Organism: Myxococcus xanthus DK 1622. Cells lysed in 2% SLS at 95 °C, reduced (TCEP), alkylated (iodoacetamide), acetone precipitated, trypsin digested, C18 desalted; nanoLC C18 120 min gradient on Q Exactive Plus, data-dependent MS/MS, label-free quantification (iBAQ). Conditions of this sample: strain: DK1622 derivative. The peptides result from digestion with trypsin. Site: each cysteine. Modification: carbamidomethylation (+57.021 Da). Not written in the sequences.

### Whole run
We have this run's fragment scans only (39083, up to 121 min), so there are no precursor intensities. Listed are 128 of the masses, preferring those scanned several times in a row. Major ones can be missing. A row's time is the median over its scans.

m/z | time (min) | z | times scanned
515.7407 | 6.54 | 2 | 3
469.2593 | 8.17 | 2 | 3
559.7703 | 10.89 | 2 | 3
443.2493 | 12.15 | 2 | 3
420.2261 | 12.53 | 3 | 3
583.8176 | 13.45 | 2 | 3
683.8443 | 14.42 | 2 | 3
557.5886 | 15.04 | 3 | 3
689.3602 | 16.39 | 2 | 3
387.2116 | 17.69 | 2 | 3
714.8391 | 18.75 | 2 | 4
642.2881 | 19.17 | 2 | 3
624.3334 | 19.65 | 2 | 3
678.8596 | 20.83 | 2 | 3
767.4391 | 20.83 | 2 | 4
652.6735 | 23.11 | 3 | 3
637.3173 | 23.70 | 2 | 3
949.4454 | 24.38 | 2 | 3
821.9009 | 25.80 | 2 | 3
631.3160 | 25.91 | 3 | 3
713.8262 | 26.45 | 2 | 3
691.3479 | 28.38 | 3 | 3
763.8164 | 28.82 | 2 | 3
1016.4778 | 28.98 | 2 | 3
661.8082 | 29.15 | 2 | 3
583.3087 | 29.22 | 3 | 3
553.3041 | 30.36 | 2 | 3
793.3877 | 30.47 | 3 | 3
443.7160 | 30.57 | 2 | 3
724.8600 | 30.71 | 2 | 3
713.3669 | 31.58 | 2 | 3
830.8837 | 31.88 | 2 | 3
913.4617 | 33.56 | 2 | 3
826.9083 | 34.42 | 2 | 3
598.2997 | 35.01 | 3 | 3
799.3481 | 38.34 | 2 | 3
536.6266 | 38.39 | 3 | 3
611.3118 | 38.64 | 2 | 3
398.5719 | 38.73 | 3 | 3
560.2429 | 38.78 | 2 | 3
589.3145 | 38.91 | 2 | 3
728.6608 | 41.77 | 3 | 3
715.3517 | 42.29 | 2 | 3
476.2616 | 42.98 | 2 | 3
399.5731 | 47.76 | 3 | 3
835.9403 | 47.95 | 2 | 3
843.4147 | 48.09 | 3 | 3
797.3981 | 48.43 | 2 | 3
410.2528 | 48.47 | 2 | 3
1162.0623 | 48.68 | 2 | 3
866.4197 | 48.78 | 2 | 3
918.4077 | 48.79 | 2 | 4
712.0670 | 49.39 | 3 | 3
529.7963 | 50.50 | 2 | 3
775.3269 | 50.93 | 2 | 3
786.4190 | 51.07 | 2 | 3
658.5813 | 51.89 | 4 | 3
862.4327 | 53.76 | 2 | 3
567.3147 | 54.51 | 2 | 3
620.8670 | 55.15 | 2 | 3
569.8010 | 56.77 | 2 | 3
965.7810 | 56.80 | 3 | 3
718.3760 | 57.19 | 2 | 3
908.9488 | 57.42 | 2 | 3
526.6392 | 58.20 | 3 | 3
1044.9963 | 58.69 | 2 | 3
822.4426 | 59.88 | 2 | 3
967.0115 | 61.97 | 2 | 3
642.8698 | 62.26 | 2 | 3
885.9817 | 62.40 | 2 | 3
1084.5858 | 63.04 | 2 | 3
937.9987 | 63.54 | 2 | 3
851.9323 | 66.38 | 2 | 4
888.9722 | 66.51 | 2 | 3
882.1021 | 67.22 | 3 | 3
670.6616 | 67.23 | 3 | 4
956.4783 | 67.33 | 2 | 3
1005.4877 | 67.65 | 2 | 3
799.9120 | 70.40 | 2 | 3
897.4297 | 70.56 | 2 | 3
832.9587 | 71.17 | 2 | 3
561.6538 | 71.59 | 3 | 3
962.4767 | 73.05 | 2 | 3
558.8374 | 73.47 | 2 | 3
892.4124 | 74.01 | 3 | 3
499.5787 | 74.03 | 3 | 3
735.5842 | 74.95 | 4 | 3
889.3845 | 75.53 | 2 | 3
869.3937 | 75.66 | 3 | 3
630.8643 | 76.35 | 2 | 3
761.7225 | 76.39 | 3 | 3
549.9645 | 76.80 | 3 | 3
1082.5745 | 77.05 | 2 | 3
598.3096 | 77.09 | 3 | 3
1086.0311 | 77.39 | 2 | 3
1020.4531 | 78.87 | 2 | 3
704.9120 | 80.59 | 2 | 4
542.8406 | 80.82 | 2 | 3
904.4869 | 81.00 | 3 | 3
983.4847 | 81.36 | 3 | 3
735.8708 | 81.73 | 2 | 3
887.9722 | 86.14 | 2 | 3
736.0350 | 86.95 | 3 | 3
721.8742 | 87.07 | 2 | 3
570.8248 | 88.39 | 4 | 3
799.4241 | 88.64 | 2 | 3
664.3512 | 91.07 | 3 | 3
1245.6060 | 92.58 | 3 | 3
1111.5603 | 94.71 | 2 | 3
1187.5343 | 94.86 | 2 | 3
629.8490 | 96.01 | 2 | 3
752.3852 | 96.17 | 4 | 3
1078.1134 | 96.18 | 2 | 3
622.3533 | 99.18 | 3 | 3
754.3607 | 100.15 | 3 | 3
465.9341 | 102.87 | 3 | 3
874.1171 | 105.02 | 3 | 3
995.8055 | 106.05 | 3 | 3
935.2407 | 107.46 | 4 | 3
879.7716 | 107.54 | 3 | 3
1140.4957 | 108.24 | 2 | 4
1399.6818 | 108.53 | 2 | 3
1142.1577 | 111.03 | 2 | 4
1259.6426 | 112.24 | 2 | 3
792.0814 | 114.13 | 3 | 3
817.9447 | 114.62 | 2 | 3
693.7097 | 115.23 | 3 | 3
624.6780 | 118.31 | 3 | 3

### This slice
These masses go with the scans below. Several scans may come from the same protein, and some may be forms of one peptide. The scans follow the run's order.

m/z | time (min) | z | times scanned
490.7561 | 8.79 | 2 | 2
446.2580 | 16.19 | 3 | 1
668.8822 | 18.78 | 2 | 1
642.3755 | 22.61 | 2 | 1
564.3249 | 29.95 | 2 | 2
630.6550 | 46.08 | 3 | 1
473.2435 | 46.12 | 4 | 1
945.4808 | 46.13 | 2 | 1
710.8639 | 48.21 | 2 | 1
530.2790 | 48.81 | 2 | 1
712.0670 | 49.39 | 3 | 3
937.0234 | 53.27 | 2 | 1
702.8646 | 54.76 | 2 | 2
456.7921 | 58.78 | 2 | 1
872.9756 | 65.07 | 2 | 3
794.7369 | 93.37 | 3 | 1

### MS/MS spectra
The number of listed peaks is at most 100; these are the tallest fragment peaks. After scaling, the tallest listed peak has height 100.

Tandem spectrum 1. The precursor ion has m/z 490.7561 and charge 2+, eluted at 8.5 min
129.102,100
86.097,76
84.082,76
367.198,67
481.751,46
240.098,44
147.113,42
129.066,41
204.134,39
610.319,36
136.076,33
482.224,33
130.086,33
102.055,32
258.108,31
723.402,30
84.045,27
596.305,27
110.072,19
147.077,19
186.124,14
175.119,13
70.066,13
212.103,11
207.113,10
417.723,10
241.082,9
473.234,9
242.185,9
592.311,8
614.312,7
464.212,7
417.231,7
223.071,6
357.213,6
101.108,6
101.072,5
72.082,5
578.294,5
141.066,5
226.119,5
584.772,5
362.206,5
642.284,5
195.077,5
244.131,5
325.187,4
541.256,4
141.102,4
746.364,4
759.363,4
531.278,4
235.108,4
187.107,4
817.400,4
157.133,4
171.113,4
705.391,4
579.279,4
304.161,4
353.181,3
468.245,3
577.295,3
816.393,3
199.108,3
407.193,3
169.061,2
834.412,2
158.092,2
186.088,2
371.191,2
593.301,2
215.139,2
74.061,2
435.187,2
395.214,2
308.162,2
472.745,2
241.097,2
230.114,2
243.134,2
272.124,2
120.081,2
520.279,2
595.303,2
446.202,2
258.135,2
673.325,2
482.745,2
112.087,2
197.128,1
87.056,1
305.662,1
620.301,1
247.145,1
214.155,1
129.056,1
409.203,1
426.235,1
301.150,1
Possible sequences:
  EQIKDYGK | near certain, 99%
Annotation: 147.11 (y1), 204.13 (y2), 367.20 (y3), 482.22 (y4), 610.32 (y5), 305.66 (y5(2+)), 723.40 (y6), 362.21 (y6(2+)), 426.24 (y7(2+)), 258.11 (b2), 371.19 (b3), 614.31 (b5), 129.10 (y1-18), 130.09 (y1-17), 186.12 (y2-18), 187.11 (y2-17), 464.21 (y4-18), 592.31 (y5-18), 705.39 (y6-18), 417.23 (y7-18(2+)), 417.72 (y7-17(2+)), 240.10 (b2-18), 241.08 (b2-17), 353.18 (b3-18), 596.31 (b5-18), 759.36 (b6-18), 816.39 (b7-18), 102.06 (a1), 230.11 (a2), 481.75 (precursor-18(2+)), 242.19 (IK internal), 244.13 (KD internal), 357.21 (IKD internal), 407.19 (KDY internal), 520.28 (IKDY internal), 84.05 (imm(E-18)), 84.08 (imm(K-17)), 86.10 (imm(L/I)), 101.07 (imm(Q)), 101.11 (imm(K)), 136.08 (imm(Y))

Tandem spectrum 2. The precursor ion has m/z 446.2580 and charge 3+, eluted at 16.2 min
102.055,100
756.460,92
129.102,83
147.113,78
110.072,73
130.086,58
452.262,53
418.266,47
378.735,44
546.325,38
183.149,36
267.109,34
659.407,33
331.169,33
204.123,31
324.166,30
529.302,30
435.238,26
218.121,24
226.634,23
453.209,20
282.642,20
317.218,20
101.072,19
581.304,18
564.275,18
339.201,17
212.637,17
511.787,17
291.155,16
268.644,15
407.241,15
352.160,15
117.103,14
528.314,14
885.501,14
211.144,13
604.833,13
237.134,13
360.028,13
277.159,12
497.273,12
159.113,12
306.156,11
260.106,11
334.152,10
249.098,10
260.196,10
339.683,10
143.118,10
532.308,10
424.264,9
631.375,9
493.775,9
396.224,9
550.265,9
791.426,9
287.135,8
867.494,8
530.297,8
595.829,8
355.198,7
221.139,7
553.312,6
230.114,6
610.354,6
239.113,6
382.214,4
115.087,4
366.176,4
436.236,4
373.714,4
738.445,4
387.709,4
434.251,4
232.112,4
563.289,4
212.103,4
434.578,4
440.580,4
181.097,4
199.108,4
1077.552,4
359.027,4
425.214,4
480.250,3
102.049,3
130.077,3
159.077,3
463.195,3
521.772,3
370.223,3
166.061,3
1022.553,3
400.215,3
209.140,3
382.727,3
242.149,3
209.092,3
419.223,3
Possible sequences:
  KSVHEPLQTGIK | near certain, 99%
Annotation: 147.11 (y1), 260.20 (y2), 317.22 (y3), 159.11 (y3(2+)), 418.27 (y4), 546.33 (y5), 659.41 (y6), 756.46 (y7), 378.74 (y7(2+)), 885.50 (y8), 1022.55 (y9), 511.79 (y9(2+)), 604.83 (y11(2+)), 452.26 (b4), 226.63 (b4(2+)), 581.30 (b5), 291.16 (b5(2+)), 339.68 (b6(2+)), 396.22 (b7(2+)), 595.83 (b11(2+)), 129.10 (y1-18), 130.09 (y1-17), 528.31 (y5-18), 529.30 (y5-17), 738.45 (y7-18), 370.22 (y7-17(2+)), 867.49 (y8-18), 199.11 (b2-17), 434.25 (b4-18), 435.24 (b4-17), 218.12 (b4-17(2+)), 563.29 (b5-18), 564.28 (b5-17), 282.64 (b5-17(2+)), 331.17 (b6-17(2+)), 387.71 (b7-17(2+)), 424.26 (a4), 553.31 (a5), 440.58 (precursor-17(3+)), 159.08 (TG internal), 183.15 (PL-28 internal), 209.14 (VH-28 internal), 211.14 (PL internal), 212.10 (QT-18 internal), 230.11 (QT internal), 237.13 (VH internal), 239.11 (HE-28 internal), 242.15 (LQ internal), 249.10 (HE-18 internal), 267.11 (HE internal), 287.14 (QTG internal), 306.16 (SVH-18 internal), 324.17 (SVH internal), 339.20 (PLQ internal), 366.18 (VHE internal), 453.21 (SVHE internal), 497.27 (PLQTG internal), 610.35 (PLQTGI internal), 101.07 (imm(Q)), 102.06 (imm(E)), 110.07 (imm(H))

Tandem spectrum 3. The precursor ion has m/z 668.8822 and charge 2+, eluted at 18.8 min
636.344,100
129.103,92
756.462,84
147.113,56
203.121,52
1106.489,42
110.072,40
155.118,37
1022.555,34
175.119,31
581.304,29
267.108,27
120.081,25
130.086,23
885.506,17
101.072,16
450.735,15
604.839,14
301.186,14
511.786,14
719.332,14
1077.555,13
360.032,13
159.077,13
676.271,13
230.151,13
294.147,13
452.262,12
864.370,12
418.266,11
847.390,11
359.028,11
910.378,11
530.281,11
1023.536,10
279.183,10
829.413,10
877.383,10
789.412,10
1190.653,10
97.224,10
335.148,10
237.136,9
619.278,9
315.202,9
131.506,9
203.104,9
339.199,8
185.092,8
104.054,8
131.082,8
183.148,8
The same neutral mass as scan 2, in a different charge state, but 3 min later. The peaks in common include scan 2's b5, y1, y4, y7, y8, y9, y9(2+) and y11(2+).
Possible sequences:
  KSVHEPLQTGIK | near certain, 99%
Annotation: 147.11 (y1), 418.27 (y4), 756.46 (y7), 885.51 (y8), 1022.56 (y9), 511.79 (y9(2+)), 604.84 (y11(2+)), 315.20 (b3), 452.26 (b4), 581.30 (b5), 1190.65 (b11), 129.10 (y1-18), 130.09 (y1-17), 530.28 (b10-18(2+)), 101.07 (imm(Q)), 110.07 (imm(H))

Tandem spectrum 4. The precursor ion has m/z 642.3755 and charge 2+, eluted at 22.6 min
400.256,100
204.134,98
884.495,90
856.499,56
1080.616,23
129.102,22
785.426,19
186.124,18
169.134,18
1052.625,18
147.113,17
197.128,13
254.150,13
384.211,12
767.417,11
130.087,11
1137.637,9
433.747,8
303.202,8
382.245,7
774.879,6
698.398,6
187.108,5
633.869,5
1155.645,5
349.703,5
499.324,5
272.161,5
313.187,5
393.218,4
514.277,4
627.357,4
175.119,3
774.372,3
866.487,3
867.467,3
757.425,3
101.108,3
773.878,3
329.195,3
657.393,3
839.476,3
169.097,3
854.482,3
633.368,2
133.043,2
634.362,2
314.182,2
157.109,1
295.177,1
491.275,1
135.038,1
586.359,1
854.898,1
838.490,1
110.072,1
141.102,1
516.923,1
Possible sequences:
  RTQQIASVPVGK | near certain, 99%
Annotation: 147.11 (y1), 204.13 (y2), 303.20 (y3), 400.26 (y4), 499.32 (y5), 586.36 (y6), 657.39 (y7), 514.28 (b4), 627.36 (b5), 698.40 (b6), 349.70 (b6(2+)), 785.43 (b7), 393.22 (b7(2+)), 884.50 (b8), 491.28 (b9(2+)), 1080.62 (b10), 1137.64 (b11), 129.10 (y1-18), 130.09 (y1-17), 186.12 (y2-18), 187.11 (y2-17), 382.25 (y4-18), 767.42 (b7-18), 384.21 (b7-18(2+)), 866.49 (b8-18), 867.47 (b8-17), 433.75 (b8-18(2+)), 856.50 (a8), 1052.63 (a10), 633.37 (precursor-18(2+)), 169.13 (VP-28 internal), 197.13 (VP internal), 254.15 (PVG internal), 272.16 (IAS internal), 313.19 (QIA internal), 101.11 (imm(K))

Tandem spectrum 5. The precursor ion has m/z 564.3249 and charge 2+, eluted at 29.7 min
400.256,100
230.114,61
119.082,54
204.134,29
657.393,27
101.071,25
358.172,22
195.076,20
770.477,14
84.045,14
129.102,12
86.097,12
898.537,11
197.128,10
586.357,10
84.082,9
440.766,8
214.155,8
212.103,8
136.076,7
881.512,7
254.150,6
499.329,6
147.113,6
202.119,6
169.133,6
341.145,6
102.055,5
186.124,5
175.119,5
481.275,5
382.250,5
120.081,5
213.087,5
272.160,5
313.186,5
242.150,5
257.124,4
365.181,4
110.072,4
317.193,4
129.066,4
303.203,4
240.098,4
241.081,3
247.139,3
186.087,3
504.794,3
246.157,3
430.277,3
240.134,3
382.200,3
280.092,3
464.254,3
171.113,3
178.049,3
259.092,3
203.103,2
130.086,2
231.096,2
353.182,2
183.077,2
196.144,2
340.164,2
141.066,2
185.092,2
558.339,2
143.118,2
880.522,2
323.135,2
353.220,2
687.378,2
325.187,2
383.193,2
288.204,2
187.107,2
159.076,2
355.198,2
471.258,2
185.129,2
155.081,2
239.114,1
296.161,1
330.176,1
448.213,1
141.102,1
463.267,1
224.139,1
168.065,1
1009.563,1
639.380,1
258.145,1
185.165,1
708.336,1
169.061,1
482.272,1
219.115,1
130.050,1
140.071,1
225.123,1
Against scan 4, the neutral mass is about 156.10 Da lighter. The peaks in common include that scan's y1, y2, y3, y4, y5, y6 and y7. Moved by the same mass: scan 4's b4 to 358.17 (b3 here), b5 to 471.26 (b4 here).
Possible sequences:
  TQQIASVPVGK | near certain, 99%
Annotation: 147.11 (y1), 204.13 (y2), 303.20 (y3), 400.26 (y4), 499.33 (y5), 586.36 (y6), 657.39 (y7), 770.48 (y8), 898.54 (y9), 230.11 (b2), 358.17 (b3), 471.26 (b4), 129.10 (y1-18), 130.09 (y1-17), 186.12 (y2-18), 187.11 (y2-17), 639.38 (y7-18), 880.52 (y9-18), 881.51 (y9-17), 440.77 (y9-18(2+)), 1009.56 (y10-17), 504.79 (y10-18(2+)), 212.10 (b2-18), 213.09 (b2-17), 340.16 (b3-18), 341.15 (b3-17), 202.12 (a2), 330.18 (a3), 141.07 (AS-18 internal), 159.08 (AS internal), 169.13 (VP-28 internal), 185.13 (IA internal), 197.13 (VP internal), 214.16 (QI-28 internal), 240.13 (ASV-18 internal), 242.15 (QI internal), 254.15 (PVG internal), 257.12 (QQ internal), 258.15 (ASV internal), 272.16 (IAS internal), 313.19 (QIA internal), 353.22 (VPVG internal), 355.20 (ASVP internal), 84.05 (imm(Q-17)), 84.08 (imm(K-17)), 86.10 (imm(L/I)), 101.07 (imm(Q))

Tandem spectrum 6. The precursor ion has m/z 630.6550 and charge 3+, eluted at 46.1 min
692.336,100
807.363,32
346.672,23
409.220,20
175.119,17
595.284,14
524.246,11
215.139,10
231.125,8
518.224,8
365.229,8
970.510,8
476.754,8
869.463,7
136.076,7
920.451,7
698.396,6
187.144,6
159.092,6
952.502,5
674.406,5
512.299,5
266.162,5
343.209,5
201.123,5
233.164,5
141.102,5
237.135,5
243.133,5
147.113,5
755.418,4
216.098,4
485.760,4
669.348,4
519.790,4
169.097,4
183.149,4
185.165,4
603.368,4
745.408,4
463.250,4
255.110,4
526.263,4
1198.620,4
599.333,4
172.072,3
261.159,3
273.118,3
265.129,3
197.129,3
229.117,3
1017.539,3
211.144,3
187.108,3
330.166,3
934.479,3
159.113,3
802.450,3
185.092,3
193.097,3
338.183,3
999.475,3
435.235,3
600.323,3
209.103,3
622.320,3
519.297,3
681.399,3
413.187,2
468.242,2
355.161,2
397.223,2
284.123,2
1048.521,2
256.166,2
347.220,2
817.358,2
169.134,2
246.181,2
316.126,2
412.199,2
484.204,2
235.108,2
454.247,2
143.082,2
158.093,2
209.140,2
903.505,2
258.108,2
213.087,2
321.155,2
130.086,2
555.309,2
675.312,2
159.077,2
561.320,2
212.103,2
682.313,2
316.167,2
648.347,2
Possible sequences:
  KHVFSVGNTLDPADAYR | near certain, 99%
Annotation: 175.12 (y1), 338.18 (y2), 409.22 (y3), 524.25 (y4), 595.28 (y5), 692.34 (y6), 346.67 (y6(2+)), 807.36 (y7), 920.45 (y8), 266.16 (b2), 365.23 (b3), 512.30 (b4), 599.33 (b5), 698.40 (b6), 755.42 (b7), 869.46 (b8), 435.24 (b8(2+)), 970.51 (b9), 485.76 (b9(2+)), 1198.62 (b11), 648.35 (b12(2+)), 158.09 (y1-17), 321.16 (y2-17), 675.31 (y6-17), 347.22 (b3-18), 952.50 (b9-18), 476.75 (b9-18(2+)), 141.10 (PA-28 internal), 159.11 (SV-28 internal), 169.10 (PA internal), 172.07 (GN internal), 185.09 (DP-28 internal), 187.11 (SV internal), 187.14 (TL-28 internal), 197.13 (TL-18 internal), 201.12 (LD-28 internal), 209.14 (HV-28 internal), 213.09 (DP internal), 215.14 (TL internal), 216.10 (NT internal), 229.12 (LD internal), 235.11 (FS internal), 237.14 (HV internal), 255.11 (GNT-18 internal), 258.11 (ADA internal), 273.12 (GNT internal), 284.12 (DPA internal), 330.17 (TLD internal), 355.16 (PADA internal), 518.22 (PADAY internal), 136.08 (imm(Y))

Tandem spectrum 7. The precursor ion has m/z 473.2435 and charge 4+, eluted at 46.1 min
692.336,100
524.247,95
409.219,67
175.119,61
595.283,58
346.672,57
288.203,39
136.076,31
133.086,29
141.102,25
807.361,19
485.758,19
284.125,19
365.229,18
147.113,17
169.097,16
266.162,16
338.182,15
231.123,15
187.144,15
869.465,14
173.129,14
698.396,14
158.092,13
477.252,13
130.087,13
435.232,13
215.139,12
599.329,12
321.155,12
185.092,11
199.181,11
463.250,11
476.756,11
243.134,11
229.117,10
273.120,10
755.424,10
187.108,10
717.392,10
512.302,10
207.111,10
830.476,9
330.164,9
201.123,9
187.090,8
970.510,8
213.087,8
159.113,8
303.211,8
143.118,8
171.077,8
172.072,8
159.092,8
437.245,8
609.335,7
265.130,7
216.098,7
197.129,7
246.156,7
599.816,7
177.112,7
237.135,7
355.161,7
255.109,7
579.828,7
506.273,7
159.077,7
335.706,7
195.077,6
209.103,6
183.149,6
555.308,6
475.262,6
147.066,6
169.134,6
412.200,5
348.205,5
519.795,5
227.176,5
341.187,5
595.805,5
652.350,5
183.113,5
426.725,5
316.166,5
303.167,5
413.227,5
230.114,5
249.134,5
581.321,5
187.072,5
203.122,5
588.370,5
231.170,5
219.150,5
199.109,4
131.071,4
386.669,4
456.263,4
The same neutral mass as scan 6, at another charge and at about the same time. The peaks in common include scan 6's y1, y2, y3, y4, y5, y6, y6(2+) and y7.
Possible sequences:
  KHVFSVGNTLDPADAYR | near certain, 99%
Annotation: 175.12 (y1), 338.18 (y2), 409.22 (y3), 524.25 (y4), 595.28 (y5), 692.34 (y6), 346.67 (y6(2+)), 807.36 (y7), 266.16 (b2), 365.23 (b3), 512.30 (b4), 599.33 (b5), 698.40 (b6), 755.42 (b7), 869.47 (b8), 435.23 (b8(2+)), 970.51 (b9), 485.76 (b9(2+)), 599.82 (b11(2+)), 158.09 (y1-17), 321.16 (y2-17), 249.13 (b2-17), 348.21 (b3-17), 581.32 (b5-18), 341.19 (b6-17(2+)), 426.73 (b8-17(2+)), 476.76 (b9-18(2+)), 141.10 (PA-28 internal), 159.08 (AD-28 internal), 159.11 (SV-28 internal), 169.10 (PA internal), 172.07 (GN internal), 185.09 (DP-28 internal), 187.07 (AD internal), 187.11 (SV internal), 187.14 (TL-28 internal), 197.13 (TL-18 internal), 201.12 (LD-28 internal), 213.09 (DP internal), 215.14 (TL internal), 216.10 (NT internal), 229.12 (LD internal), 237.14 (HV internal), 255.11 (GNT-18 internal), 273.12 (GNT internal), 284.13 (DPA internal), 330.16 (TLD internal), 355.16 (PADA internal), 136.08 (imm(Y))

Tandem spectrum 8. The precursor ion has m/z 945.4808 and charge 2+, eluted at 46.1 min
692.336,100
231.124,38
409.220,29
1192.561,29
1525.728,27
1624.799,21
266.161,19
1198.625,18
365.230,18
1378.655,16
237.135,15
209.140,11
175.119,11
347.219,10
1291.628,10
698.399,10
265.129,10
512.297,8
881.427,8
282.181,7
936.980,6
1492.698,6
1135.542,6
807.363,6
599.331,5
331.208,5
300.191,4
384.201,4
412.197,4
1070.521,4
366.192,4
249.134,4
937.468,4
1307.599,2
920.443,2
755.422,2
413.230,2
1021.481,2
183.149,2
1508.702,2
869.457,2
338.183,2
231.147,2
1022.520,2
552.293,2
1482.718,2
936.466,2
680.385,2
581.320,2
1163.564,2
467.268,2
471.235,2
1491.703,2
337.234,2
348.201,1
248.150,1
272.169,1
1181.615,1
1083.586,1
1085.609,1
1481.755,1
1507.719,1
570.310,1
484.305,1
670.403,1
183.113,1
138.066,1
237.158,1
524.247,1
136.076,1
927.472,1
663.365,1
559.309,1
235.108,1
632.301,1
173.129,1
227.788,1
Same neutral mass as scan 7, in a different charge state and at about the same time. Shared peaks include that scan's b7, b8, y1, y2, y3, y4, y6 and y7.
Possible sequences:
  KHVFSVGNTLDPADAYR | near certain, 99%
Annotation: 175.12 (y1), 338.18 (y2), 409.22 (y3), 524.25 (y4), 692.34 (y6), 807.36 (y7), 920.44 (y8), 1135.54 (y10), 1192.56 (y11), 1291.63 (y12), 1378.66 (y13), 1525.73 (y14), 1624.80 (y15), 881.43 (y16(2+)), 266.16 (b2), 365.23 (b3), 512.30 (b4), 599.33 (b5), 698.40 (b6), 755.42 (b7), 869.46 (b8), 1083.59 (b10), 1198.63 (b11), 1507.72 (y14-18), 1508.70 (y14-17), 248.15 (b2-18), 249.13 (b2-17), 347.22 (b3-18), 348.20 (b3-17), 581.32 (b5-18), 680.39 (b6-18), 337.23 (a3), 484.31 (a4), 670.40 (a6), 936.47 (precursor-18(2+)), 209.14 (HV-28 internal), 235.11 (FS internal), 237.14 (HV internal), 384.20 (HVF internal), 471.24 (HVFS internal), 136.08 (imm(Y))

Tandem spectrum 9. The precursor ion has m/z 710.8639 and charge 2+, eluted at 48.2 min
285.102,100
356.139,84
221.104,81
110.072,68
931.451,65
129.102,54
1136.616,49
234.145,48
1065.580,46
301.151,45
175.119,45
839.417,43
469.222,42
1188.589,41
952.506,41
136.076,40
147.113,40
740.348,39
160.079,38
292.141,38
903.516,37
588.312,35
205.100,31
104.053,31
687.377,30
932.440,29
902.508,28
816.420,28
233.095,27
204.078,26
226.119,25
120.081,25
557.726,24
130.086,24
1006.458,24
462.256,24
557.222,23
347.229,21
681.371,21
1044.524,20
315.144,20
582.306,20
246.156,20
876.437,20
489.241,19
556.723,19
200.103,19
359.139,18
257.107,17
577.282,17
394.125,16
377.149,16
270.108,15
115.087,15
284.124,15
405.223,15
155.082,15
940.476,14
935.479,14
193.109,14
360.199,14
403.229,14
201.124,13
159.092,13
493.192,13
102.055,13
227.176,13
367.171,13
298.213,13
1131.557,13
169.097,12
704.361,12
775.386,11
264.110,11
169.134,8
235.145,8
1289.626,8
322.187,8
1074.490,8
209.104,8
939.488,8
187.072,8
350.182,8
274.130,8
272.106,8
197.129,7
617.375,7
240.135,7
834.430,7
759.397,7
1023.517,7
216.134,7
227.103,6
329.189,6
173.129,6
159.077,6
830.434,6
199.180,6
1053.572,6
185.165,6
Possible sequences:
  M(+15.99)HALIVYDDLSK | near certain, 99%
Annotation: 147.11 (y1), 234.15 (y2), 347.23 (y3), 462.26 (y4), 577.28 (y5), 740.35 (y6), 839.42 (y7), 952.51 (y8), 1065.58 (y9), 1136.62 (y10), 285.10 (b2), 356.14 (b3), 469.22 (b4), 582.31 (b5), 681.37 (b6), 1074.49 (b9), 129.10 (y1-18), 130.09 (y1-17), 216.13 (y2-18), 935.48 (y8-17), 221.10 (b2-64), 292.14 (b3-64), 405.22 (b4-64), 617.38 (b6-64), 257.11 (a2), 298.21 (ALI internal), 322.19 (HAL internal), 394.13 (YDD internal), 493.19 (VYDD internal), 104.05 (imm(M)), 110.07 (imm(H)), 136.08 (imm(Y))

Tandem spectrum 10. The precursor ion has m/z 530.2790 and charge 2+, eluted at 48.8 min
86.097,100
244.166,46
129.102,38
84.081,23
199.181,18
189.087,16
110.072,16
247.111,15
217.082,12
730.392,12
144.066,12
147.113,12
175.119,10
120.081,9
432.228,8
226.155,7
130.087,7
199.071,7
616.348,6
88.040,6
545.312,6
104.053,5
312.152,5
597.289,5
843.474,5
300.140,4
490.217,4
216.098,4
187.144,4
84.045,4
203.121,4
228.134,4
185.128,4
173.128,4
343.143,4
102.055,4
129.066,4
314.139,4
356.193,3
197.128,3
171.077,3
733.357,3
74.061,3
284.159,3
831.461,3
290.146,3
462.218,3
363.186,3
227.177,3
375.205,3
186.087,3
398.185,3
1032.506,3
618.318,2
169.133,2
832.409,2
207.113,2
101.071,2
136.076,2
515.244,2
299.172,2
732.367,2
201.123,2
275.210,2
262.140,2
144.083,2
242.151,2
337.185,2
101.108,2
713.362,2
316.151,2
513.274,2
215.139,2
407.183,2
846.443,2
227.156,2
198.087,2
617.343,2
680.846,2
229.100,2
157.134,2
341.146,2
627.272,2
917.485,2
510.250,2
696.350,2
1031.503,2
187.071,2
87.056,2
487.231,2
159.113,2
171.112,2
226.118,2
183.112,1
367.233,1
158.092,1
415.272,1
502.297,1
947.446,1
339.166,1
Possible sequences:
  DTLNALGMPK | near certain, 99%
Annotation: 147.11 (y1), 244.17 (y2), 375.21 (y3), 432.23 (y4), 545.31 (y5), 616.35 (y6), 730.39 (y7), 843.47 (y8), 217.08 (b2), 515.24 (b5), 129.10 (y1-18), 130.09 (y1-17), 226.16 (y2-18), 713.36 (y7-17), 199.07 (b2-18), 312.15 (b3-18), 88.04 (a1), 189.09 (a2), 157.13 (AL-28 internal), 158.09 (NA-28 internal), 171.11 (LG internal), 185.13 (AL internal), 186.09 (NA internal), 187.14 (TL-28 internal), 197.13 (TL-18 internal), 215.14 (TL internal), 228.13 (LN internal), 229.10 (MP internal), 242.15 (ALG internal), 299.17 (LNA internal), 356.19 (NALG internal), 74.06 (imm(T)), 84.08 (imm(K-17)), 86.10 (imm(L/I)), 87.06 (imm(N)), 101.11 (imm(K)), 104.05 (imm(M)), 227.16 (y2-18 M+1)

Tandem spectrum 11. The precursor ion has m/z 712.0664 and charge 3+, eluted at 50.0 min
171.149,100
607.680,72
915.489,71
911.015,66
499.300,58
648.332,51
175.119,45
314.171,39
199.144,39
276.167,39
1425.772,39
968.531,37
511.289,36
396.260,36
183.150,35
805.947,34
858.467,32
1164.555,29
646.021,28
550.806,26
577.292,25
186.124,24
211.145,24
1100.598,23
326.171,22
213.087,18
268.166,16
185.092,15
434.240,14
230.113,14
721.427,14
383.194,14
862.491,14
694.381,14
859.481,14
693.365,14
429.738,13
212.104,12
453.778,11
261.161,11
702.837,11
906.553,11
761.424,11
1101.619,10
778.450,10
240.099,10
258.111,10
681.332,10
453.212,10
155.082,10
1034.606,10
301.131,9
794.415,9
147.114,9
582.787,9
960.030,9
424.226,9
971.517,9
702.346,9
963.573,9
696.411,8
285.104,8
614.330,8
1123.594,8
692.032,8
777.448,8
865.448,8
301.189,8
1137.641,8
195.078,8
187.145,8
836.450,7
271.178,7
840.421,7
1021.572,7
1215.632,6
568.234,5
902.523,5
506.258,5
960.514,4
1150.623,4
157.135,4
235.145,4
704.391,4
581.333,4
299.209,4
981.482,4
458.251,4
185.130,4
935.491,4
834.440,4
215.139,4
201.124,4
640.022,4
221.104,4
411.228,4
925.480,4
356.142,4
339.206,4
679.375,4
Possible sequences:
  VVDPLGKPLDGKGPIAATETR | near certain, 99%
Annotation: 175.12 (y1), 276.17 (y2), 506.26 (y4), 577.29 (y5), 648.33 (y6), 761.42 (y7), 858.47 (y8), 429.74 (y8(2+)), 915.49 (y9), 458.25 (y9(2+)), 1100.60 (y11), 550.81 (y11(2+)), 1215.63 (y12), 1425.77 (y14), 805.95 (y16(2+)), 862.49 (y17(2+)), 911.02 (y18(2+)), 607.68 (y18(3+)), 968.53 (y19(2+)), 646.02 (y19(3+)), 199.14 (b2), 314.17 (b3), 411.23 (b4), 581.33 (b6), 704.39 (y14-18(2+)), 171.15 (a2), 155.08 (GP internal), 157.14 (IA-28 internal), 183.15 (PL-28 internal), 185.09 (DP-28 internal), 185.13 (IA internal), 186.12 (GK internal), 211.15 (PL internal), 213.09 (DP internal), 268.17 (PLG internal), 299.21 (LGK internal), 326.17 (DPL internal), 339.21 (GPIA internal), 383.19 (DPLG internal), 396.26 (PLGK internal), 511.29 (PLDGK internal)

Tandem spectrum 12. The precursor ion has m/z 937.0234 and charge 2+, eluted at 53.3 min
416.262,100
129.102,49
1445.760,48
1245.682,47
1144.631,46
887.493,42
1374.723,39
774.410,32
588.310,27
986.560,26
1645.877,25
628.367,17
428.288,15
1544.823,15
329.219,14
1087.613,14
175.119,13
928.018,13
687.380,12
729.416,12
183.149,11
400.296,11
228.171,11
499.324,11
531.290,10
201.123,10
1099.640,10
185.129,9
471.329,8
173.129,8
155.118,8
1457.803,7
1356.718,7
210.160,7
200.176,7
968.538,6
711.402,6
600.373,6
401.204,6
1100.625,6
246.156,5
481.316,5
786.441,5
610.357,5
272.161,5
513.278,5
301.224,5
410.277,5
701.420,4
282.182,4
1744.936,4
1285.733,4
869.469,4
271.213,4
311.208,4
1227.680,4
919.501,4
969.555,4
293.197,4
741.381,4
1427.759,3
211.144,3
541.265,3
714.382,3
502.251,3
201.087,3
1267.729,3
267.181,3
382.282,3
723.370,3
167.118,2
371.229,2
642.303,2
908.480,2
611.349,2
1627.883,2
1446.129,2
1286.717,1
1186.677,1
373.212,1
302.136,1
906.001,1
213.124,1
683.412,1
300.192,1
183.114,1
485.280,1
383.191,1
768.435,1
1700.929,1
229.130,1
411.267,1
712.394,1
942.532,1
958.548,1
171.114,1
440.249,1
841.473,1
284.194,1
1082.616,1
Possible sequences:
  KVTVAETGTVLSVGDGIAR | near certain, 99%
Annotation: 175.12 (y1), 246.16 (y2), 416.26 (y4), 531.29 (y5), 588.31 (y6), 687.38 (y7), 774.41 (y8), 1087.61 (y11), 1144.63 (y12), 1245.68 (y13), 1374.72 (y14), 1445.76 (y15), 1544.82 (y16), 1645.88 (y17), 1744.94 (y18), 228.17 (b2), 329.22 (b3), 428.29 (b4), 499.32 (b5), 628.37 (b6), 729.42 (b7), 786.44 (b8), 887.49 (b9), 986.56 (b10), 1099.64 (b11), 1186.68 (b12), 1285.73 (b13), 1627.88 (b17), 229.13 (y2-17), 513.28 (y5-18), 1227.68 (y13-18), 1356.72 (y14-18), 1427.76 (y15-18), 714.38 (y15-18(2+)), 210.16 (b2-18), 211.14 (b2-17), 311.21 (b3-18), 410.28 (b4-18), 481.32 (b5-18), 610.36 (b6-18), 711.40 (b7-18), 712.39 (b7-17), 869.47 (b9-18), 968.54 (b10-18), 1082.62 (b11-17), 1267.73 (b13-18), 200.18 (a2), 301.22 (a3), 400.30 (a4), 471.33 (a5), 600.37 (a6), 701.42 (a7), 928.02 (precursor-18(2+)), 171.11 (VA internal), 173.13 (VT-28 internal), 183.11 (VT-18 internal), 185.13 (IA internal), 201.09 (AE internal), 201.12 (VT internal), 272.16 (TVA internal), 282.18 (VTV-18 internal), 300.19 (VTV internal), 302.14 (AET internal), 371.23 (VTVA internal), 401.20 (TVAE internal)

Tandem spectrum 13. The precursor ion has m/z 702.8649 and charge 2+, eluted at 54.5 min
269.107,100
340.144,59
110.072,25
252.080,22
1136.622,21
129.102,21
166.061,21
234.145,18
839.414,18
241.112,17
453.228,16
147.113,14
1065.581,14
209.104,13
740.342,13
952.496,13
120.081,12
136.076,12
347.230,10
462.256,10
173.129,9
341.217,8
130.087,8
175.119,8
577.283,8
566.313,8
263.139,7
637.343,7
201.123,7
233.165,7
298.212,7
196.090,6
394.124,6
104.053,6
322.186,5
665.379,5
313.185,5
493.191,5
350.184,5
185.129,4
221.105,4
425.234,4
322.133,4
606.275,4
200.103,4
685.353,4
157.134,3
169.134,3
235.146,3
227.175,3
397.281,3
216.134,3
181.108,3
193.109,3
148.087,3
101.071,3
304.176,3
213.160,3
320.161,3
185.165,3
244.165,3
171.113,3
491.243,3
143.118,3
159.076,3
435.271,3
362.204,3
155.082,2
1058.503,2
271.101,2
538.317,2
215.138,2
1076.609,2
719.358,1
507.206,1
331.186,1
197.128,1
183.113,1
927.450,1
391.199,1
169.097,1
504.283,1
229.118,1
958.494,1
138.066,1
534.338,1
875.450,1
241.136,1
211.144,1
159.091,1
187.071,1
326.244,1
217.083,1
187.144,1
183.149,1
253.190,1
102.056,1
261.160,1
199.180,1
Against scan 9, the neutral mass is about 16.00 Da lighter. Recurring here: that scan's y3, y4, y5, y6, y7, y8, y9 and y10. Moved by the same mass: that scan's b2 to 269.11, b3 to 340.14, b4 to 453.23, b5 to 566.31, b6 to 665.38.
Possible sequences:
  MHALIVYDDLSK | near certain, 99%
Annotation: 147.11 (y1), 234.15 (y2), 347.23 (y3), 462.26 (y4), 577.28 (y5), 740.34 (y6), 839.41 (y7), 952.50 (y8), 1065.58 (y9), 1136.62 (y10), 637.34 (y11(2+)), 269.11 (b2), 340.14 (b3), 453.23 (b4), 566.31 (b5), 665.38 (b6), 1058.50 (b9), 129.10 (y1-18), 130.09 (y1-17), 216.13 (y2-18), 322.13 (b3-18), 241.11 (a2), 425.23 (a4), 538.32 (a5), 157.13 (AL-28 internal), 173.13 (LS-28 internal), 181.11 (HA-28 internal), 183.11 (LS-18 internal), 185.13 (AL internal), 185.17 (IV-28 internal), 199.18 (LI-28 internal), 201.12 (LS internal), 209.10 (HA internal), 213.16 (IV internal), 227.18 (LI internal), 229.12 (DL internal), 235.15 (VY-28 internal), 263.14 (VY internal), 298.21 (ALI internal), 322.19 (HAL internal), 326.24 (LIV internal), 394.12 (YDD internal), 397.28 (ALIV internal), 435.27 (HALI internal), 493.19 (VYDD internal), 507.21 (YDDL internal), 104.05 (imm(M)), 110.07 (imm(H)), 136.08 (imm(Y))

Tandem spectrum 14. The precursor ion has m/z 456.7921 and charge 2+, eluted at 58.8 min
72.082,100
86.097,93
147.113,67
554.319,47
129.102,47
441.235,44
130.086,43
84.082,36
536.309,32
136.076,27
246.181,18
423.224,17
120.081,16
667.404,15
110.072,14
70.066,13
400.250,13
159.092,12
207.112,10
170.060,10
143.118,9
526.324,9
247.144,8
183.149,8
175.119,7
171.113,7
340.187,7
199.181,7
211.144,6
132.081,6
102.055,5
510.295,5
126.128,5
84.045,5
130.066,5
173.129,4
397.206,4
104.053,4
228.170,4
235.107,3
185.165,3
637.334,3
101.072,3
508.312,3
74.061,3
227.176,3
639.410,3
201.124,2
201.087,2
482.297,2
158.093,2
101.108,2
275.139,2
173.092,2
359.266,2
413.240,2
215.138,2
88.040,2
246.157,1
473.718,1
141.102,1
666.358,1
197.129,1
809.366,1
Possible sequences:
  HRFLLVK | very likely, 90%
Annotation: 147.11 (y1), 246.18 (y2), 359.27 (y3), 441.24 (b3), 554.32 (b4), 667.40 (b5), 129.10 (y1-18), 130.09 (y1-17), 228.17 (y2-18), 423.22 (b3-18), 536.31 (b4-18), 413.24 (a3), 526.32 (a4), 639.41 (a5), 199.18 (LL-28 internal), 227.18 (LL internal), 72.08 (imm(V)), 84.08 (imm(K-17)), 86.10 (imm(L/I)), 101.11 (imm(K)), 110.07 (imm(H)), 120.08 (imm(F))

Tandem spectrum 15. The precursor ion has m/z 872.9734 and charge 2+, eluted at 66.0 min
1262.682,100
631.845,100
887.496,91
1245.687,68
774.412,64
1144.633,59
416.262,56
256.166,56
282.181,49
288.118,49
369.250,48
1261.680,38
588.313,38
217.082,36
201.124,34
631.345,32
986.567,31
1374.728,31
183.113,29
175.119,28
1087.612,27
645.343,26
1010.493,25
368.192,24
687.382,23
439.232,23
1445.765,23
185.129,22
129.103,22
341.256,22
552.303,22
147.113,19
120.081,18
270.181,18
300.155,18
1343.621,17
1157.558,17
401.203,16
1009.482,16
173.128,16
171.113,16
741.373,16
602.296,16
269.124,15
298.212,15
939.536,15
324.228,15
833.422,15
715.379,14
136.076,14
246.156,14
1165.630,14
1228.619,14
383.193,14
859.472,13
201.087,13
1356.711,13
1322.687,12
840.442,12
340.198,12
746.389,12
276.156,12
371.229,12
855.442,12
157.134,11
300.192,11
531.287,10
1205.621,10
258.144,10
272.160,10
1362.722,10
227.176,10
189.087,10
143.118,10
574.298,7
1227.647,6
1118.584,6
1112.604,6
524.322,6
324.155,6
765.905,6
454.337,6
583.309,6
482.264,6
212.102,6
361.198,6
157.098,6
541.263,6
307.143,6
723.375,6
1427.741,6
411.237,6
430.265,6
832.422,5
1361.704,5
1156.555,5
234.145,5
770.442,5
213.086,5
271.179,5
Relative to scan 12, the neutral mass is about 128.10 Da lighter. Shared peaks include scan 12's y6, y7, y8, y11, y12, y13, y14 and y15. Moved by the same mass: that scan's b3 to 201.12 (b2 here), b4 to 300.19 (b3 here), b5 to 371.23 (b4 here).
Possible sequences:
  VTVAETGTVLSVGDGIAR | near certain, 99%
Annotation: 175.12 (y1), 246.16 (y2), 416.26 (y4), 531.29 (y5), 588.31 (y6), 687.38 (y7), 774.41 (y8), 887.50 (y9), 986.57 (y10), 1087.61 (y11), 1144.63 (y12), 1245.69 (y13), 1374.73 (y14), 1445.77 (y15), 723.38 (y15(2+)), 201.12 (b2), 300.19 (b3), 371.23 (b4), 1356.71 (y14-18), 1427.74 (y15-18), 183.11 (b2-18), 282.18 (b3-18), 482.26 (b5-18), 583.31 (b6-18), 741.37 (b8-18), 840.44 (b9-18), 173.13 (a2), 258.14 (GTV internal), 272.16 (TVA internal), 288.12 (ETG internal), 300.16 (VAE internal), 401.20 (TVAE internal)

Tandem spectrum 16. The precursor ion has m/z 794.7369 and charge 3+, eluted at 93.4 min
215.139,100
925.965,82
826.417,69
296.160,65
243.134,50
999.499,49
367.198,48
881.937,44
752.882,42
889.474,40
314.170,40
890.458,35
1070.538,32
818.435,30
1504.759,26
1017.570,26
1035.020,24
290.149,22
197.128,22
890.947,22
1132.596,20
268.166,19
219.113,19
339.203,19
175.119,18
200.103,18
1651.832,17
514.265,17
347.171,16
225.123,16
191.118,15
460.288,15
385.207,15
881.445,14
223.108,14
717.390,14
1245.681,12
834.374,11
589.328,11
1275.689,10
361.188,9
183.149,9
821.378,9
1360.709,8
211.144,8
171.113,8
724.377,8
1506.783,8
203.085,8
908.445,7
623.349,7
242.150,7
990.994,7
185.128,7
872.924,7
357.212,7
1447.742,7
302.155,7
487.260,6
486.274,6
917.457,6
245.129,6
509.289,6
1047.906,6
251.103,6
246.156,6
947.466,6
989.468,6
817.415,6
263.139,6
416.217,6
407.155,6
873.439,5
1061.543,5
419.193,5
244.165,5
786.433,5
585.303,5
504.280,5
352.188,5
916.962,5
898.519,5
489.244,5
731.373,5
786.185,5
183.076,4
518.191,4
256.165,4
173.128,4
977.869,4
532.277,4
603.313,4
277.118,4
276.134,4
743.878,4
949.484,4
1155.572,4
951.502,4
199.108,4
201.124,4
Possible sequences:
  ELAAFAQFGSDLDKATQETLAR | near certain, 99%
Annotation: 175.12 (y1), 246.16 (y2), 460.29 (y4), 589.33 (y5), 717.39 (y6), 818.44 (y7), 889.47 (y8), 1017.57 (y9), 509.29 (y9(2+)), 1132.60 (y10), 1245.68 (y11), 623.35 (y11(2+)), 1360.71 (y12), 1447.74 (y13), 724.38 (y13(2+)), 1504.76 (y14), 752.88 (y14(2+)), 1651.83 (y15), 826.42 (y15(2+)), 925.97 (y17(2+)), 999.50 (y18(2+)), 1035.02 (y19(2+)), 1070.54 (y20(2+)), 243.13 (b2), 314.17 (b3), 385.21 (b4), 532.28 (b5), 603.31 (b6), 731.37 (b7), 743.88 (y14-18(2+)), 817.42 (y15-18(2+)), 881.45 (y16-18(2+)), 881.94 (y16-17(2+)), 916.96 (y17-18(2+)), 990.99 (y18-17(2+)), 225.12 (b2-18), 296.16 (b3-18), 367.20 (b4-18), 514.27 (b5-18), 585.30 (b6-18), 917.46 (b9-18), 215.14 (a2), 357.21 (a4), 504.28 (a5), 185.13 (LA internal), 191.12 (AF-28 internal), 200.10 (AQ internal), 219.11 (AF internal), 256.17 (LAA internal), 276.13 (QF internal), 290.15 (AAF internal), 347.17 (FAQ internal), 361.19 (AAFA internal), 407.16 (FGSD internal), 416.22 (DKAT internal)

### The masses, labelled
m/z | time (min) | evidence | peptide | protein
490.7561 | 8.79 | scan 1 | EQIKDYGK | atpA
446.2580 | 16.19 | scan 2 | KSVHEPLQTGIK | atpA
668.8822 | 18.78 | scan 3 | KSVHEPLQTGIK | atpA
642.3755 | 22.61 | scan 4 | RTQQIASVPVGK | atpA
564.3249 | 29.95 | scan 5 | TQQIASVPVGK | atpA
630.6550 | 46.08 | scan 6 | KHVFSVGNTLDPADAYR | dcp
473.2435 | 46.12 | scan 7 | KHVFSVGNTLDPADAYR | dcp
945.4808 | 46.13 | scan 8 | KHVFSVGNTLDPADAYR | dcp
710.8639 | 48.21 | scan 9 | M(+15.99)HALIVYDDLSK | atpA
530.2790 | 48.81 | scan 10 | DTLNALGMPK | dcp
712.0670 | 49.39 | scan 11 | VVDPLGKPLDGKGPIAATETR | atpA
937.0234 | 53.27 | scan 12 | KVTVAETGTVLSVGDGIAR | atpA
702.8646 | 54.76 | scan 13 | MHALIVYDDLSK | atpA
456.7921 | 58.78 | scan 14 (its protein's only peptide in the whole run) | HRFLLVK | Uncharacterized protein (Q1DB64) (rests on one peptide)
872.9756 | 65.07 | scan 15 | VTVAETGTVLSVGDGIAR | atpA
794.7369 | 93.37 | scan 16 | ELAAFAQFGSDLDKATQETLAR | atpA

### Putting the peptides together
- Scans 1, 2, 3, 4, 5, 9, 11, 12, 13, 15 and 16: 9 peptides of ATP synthase subunit alpha (atpA, Q1CWT2). These scans cover residues 14-40, 90-101, 107-127, 140-151, 254-265 and 391-412 of its 515 residues.
- Scans 6, 7, 8 and 10: 2 peptides of Peptidyl-dipeptidase Dcp (dcp, Q1DA16). These scans cover residues 622-631 and 689-705 of its 737 residues.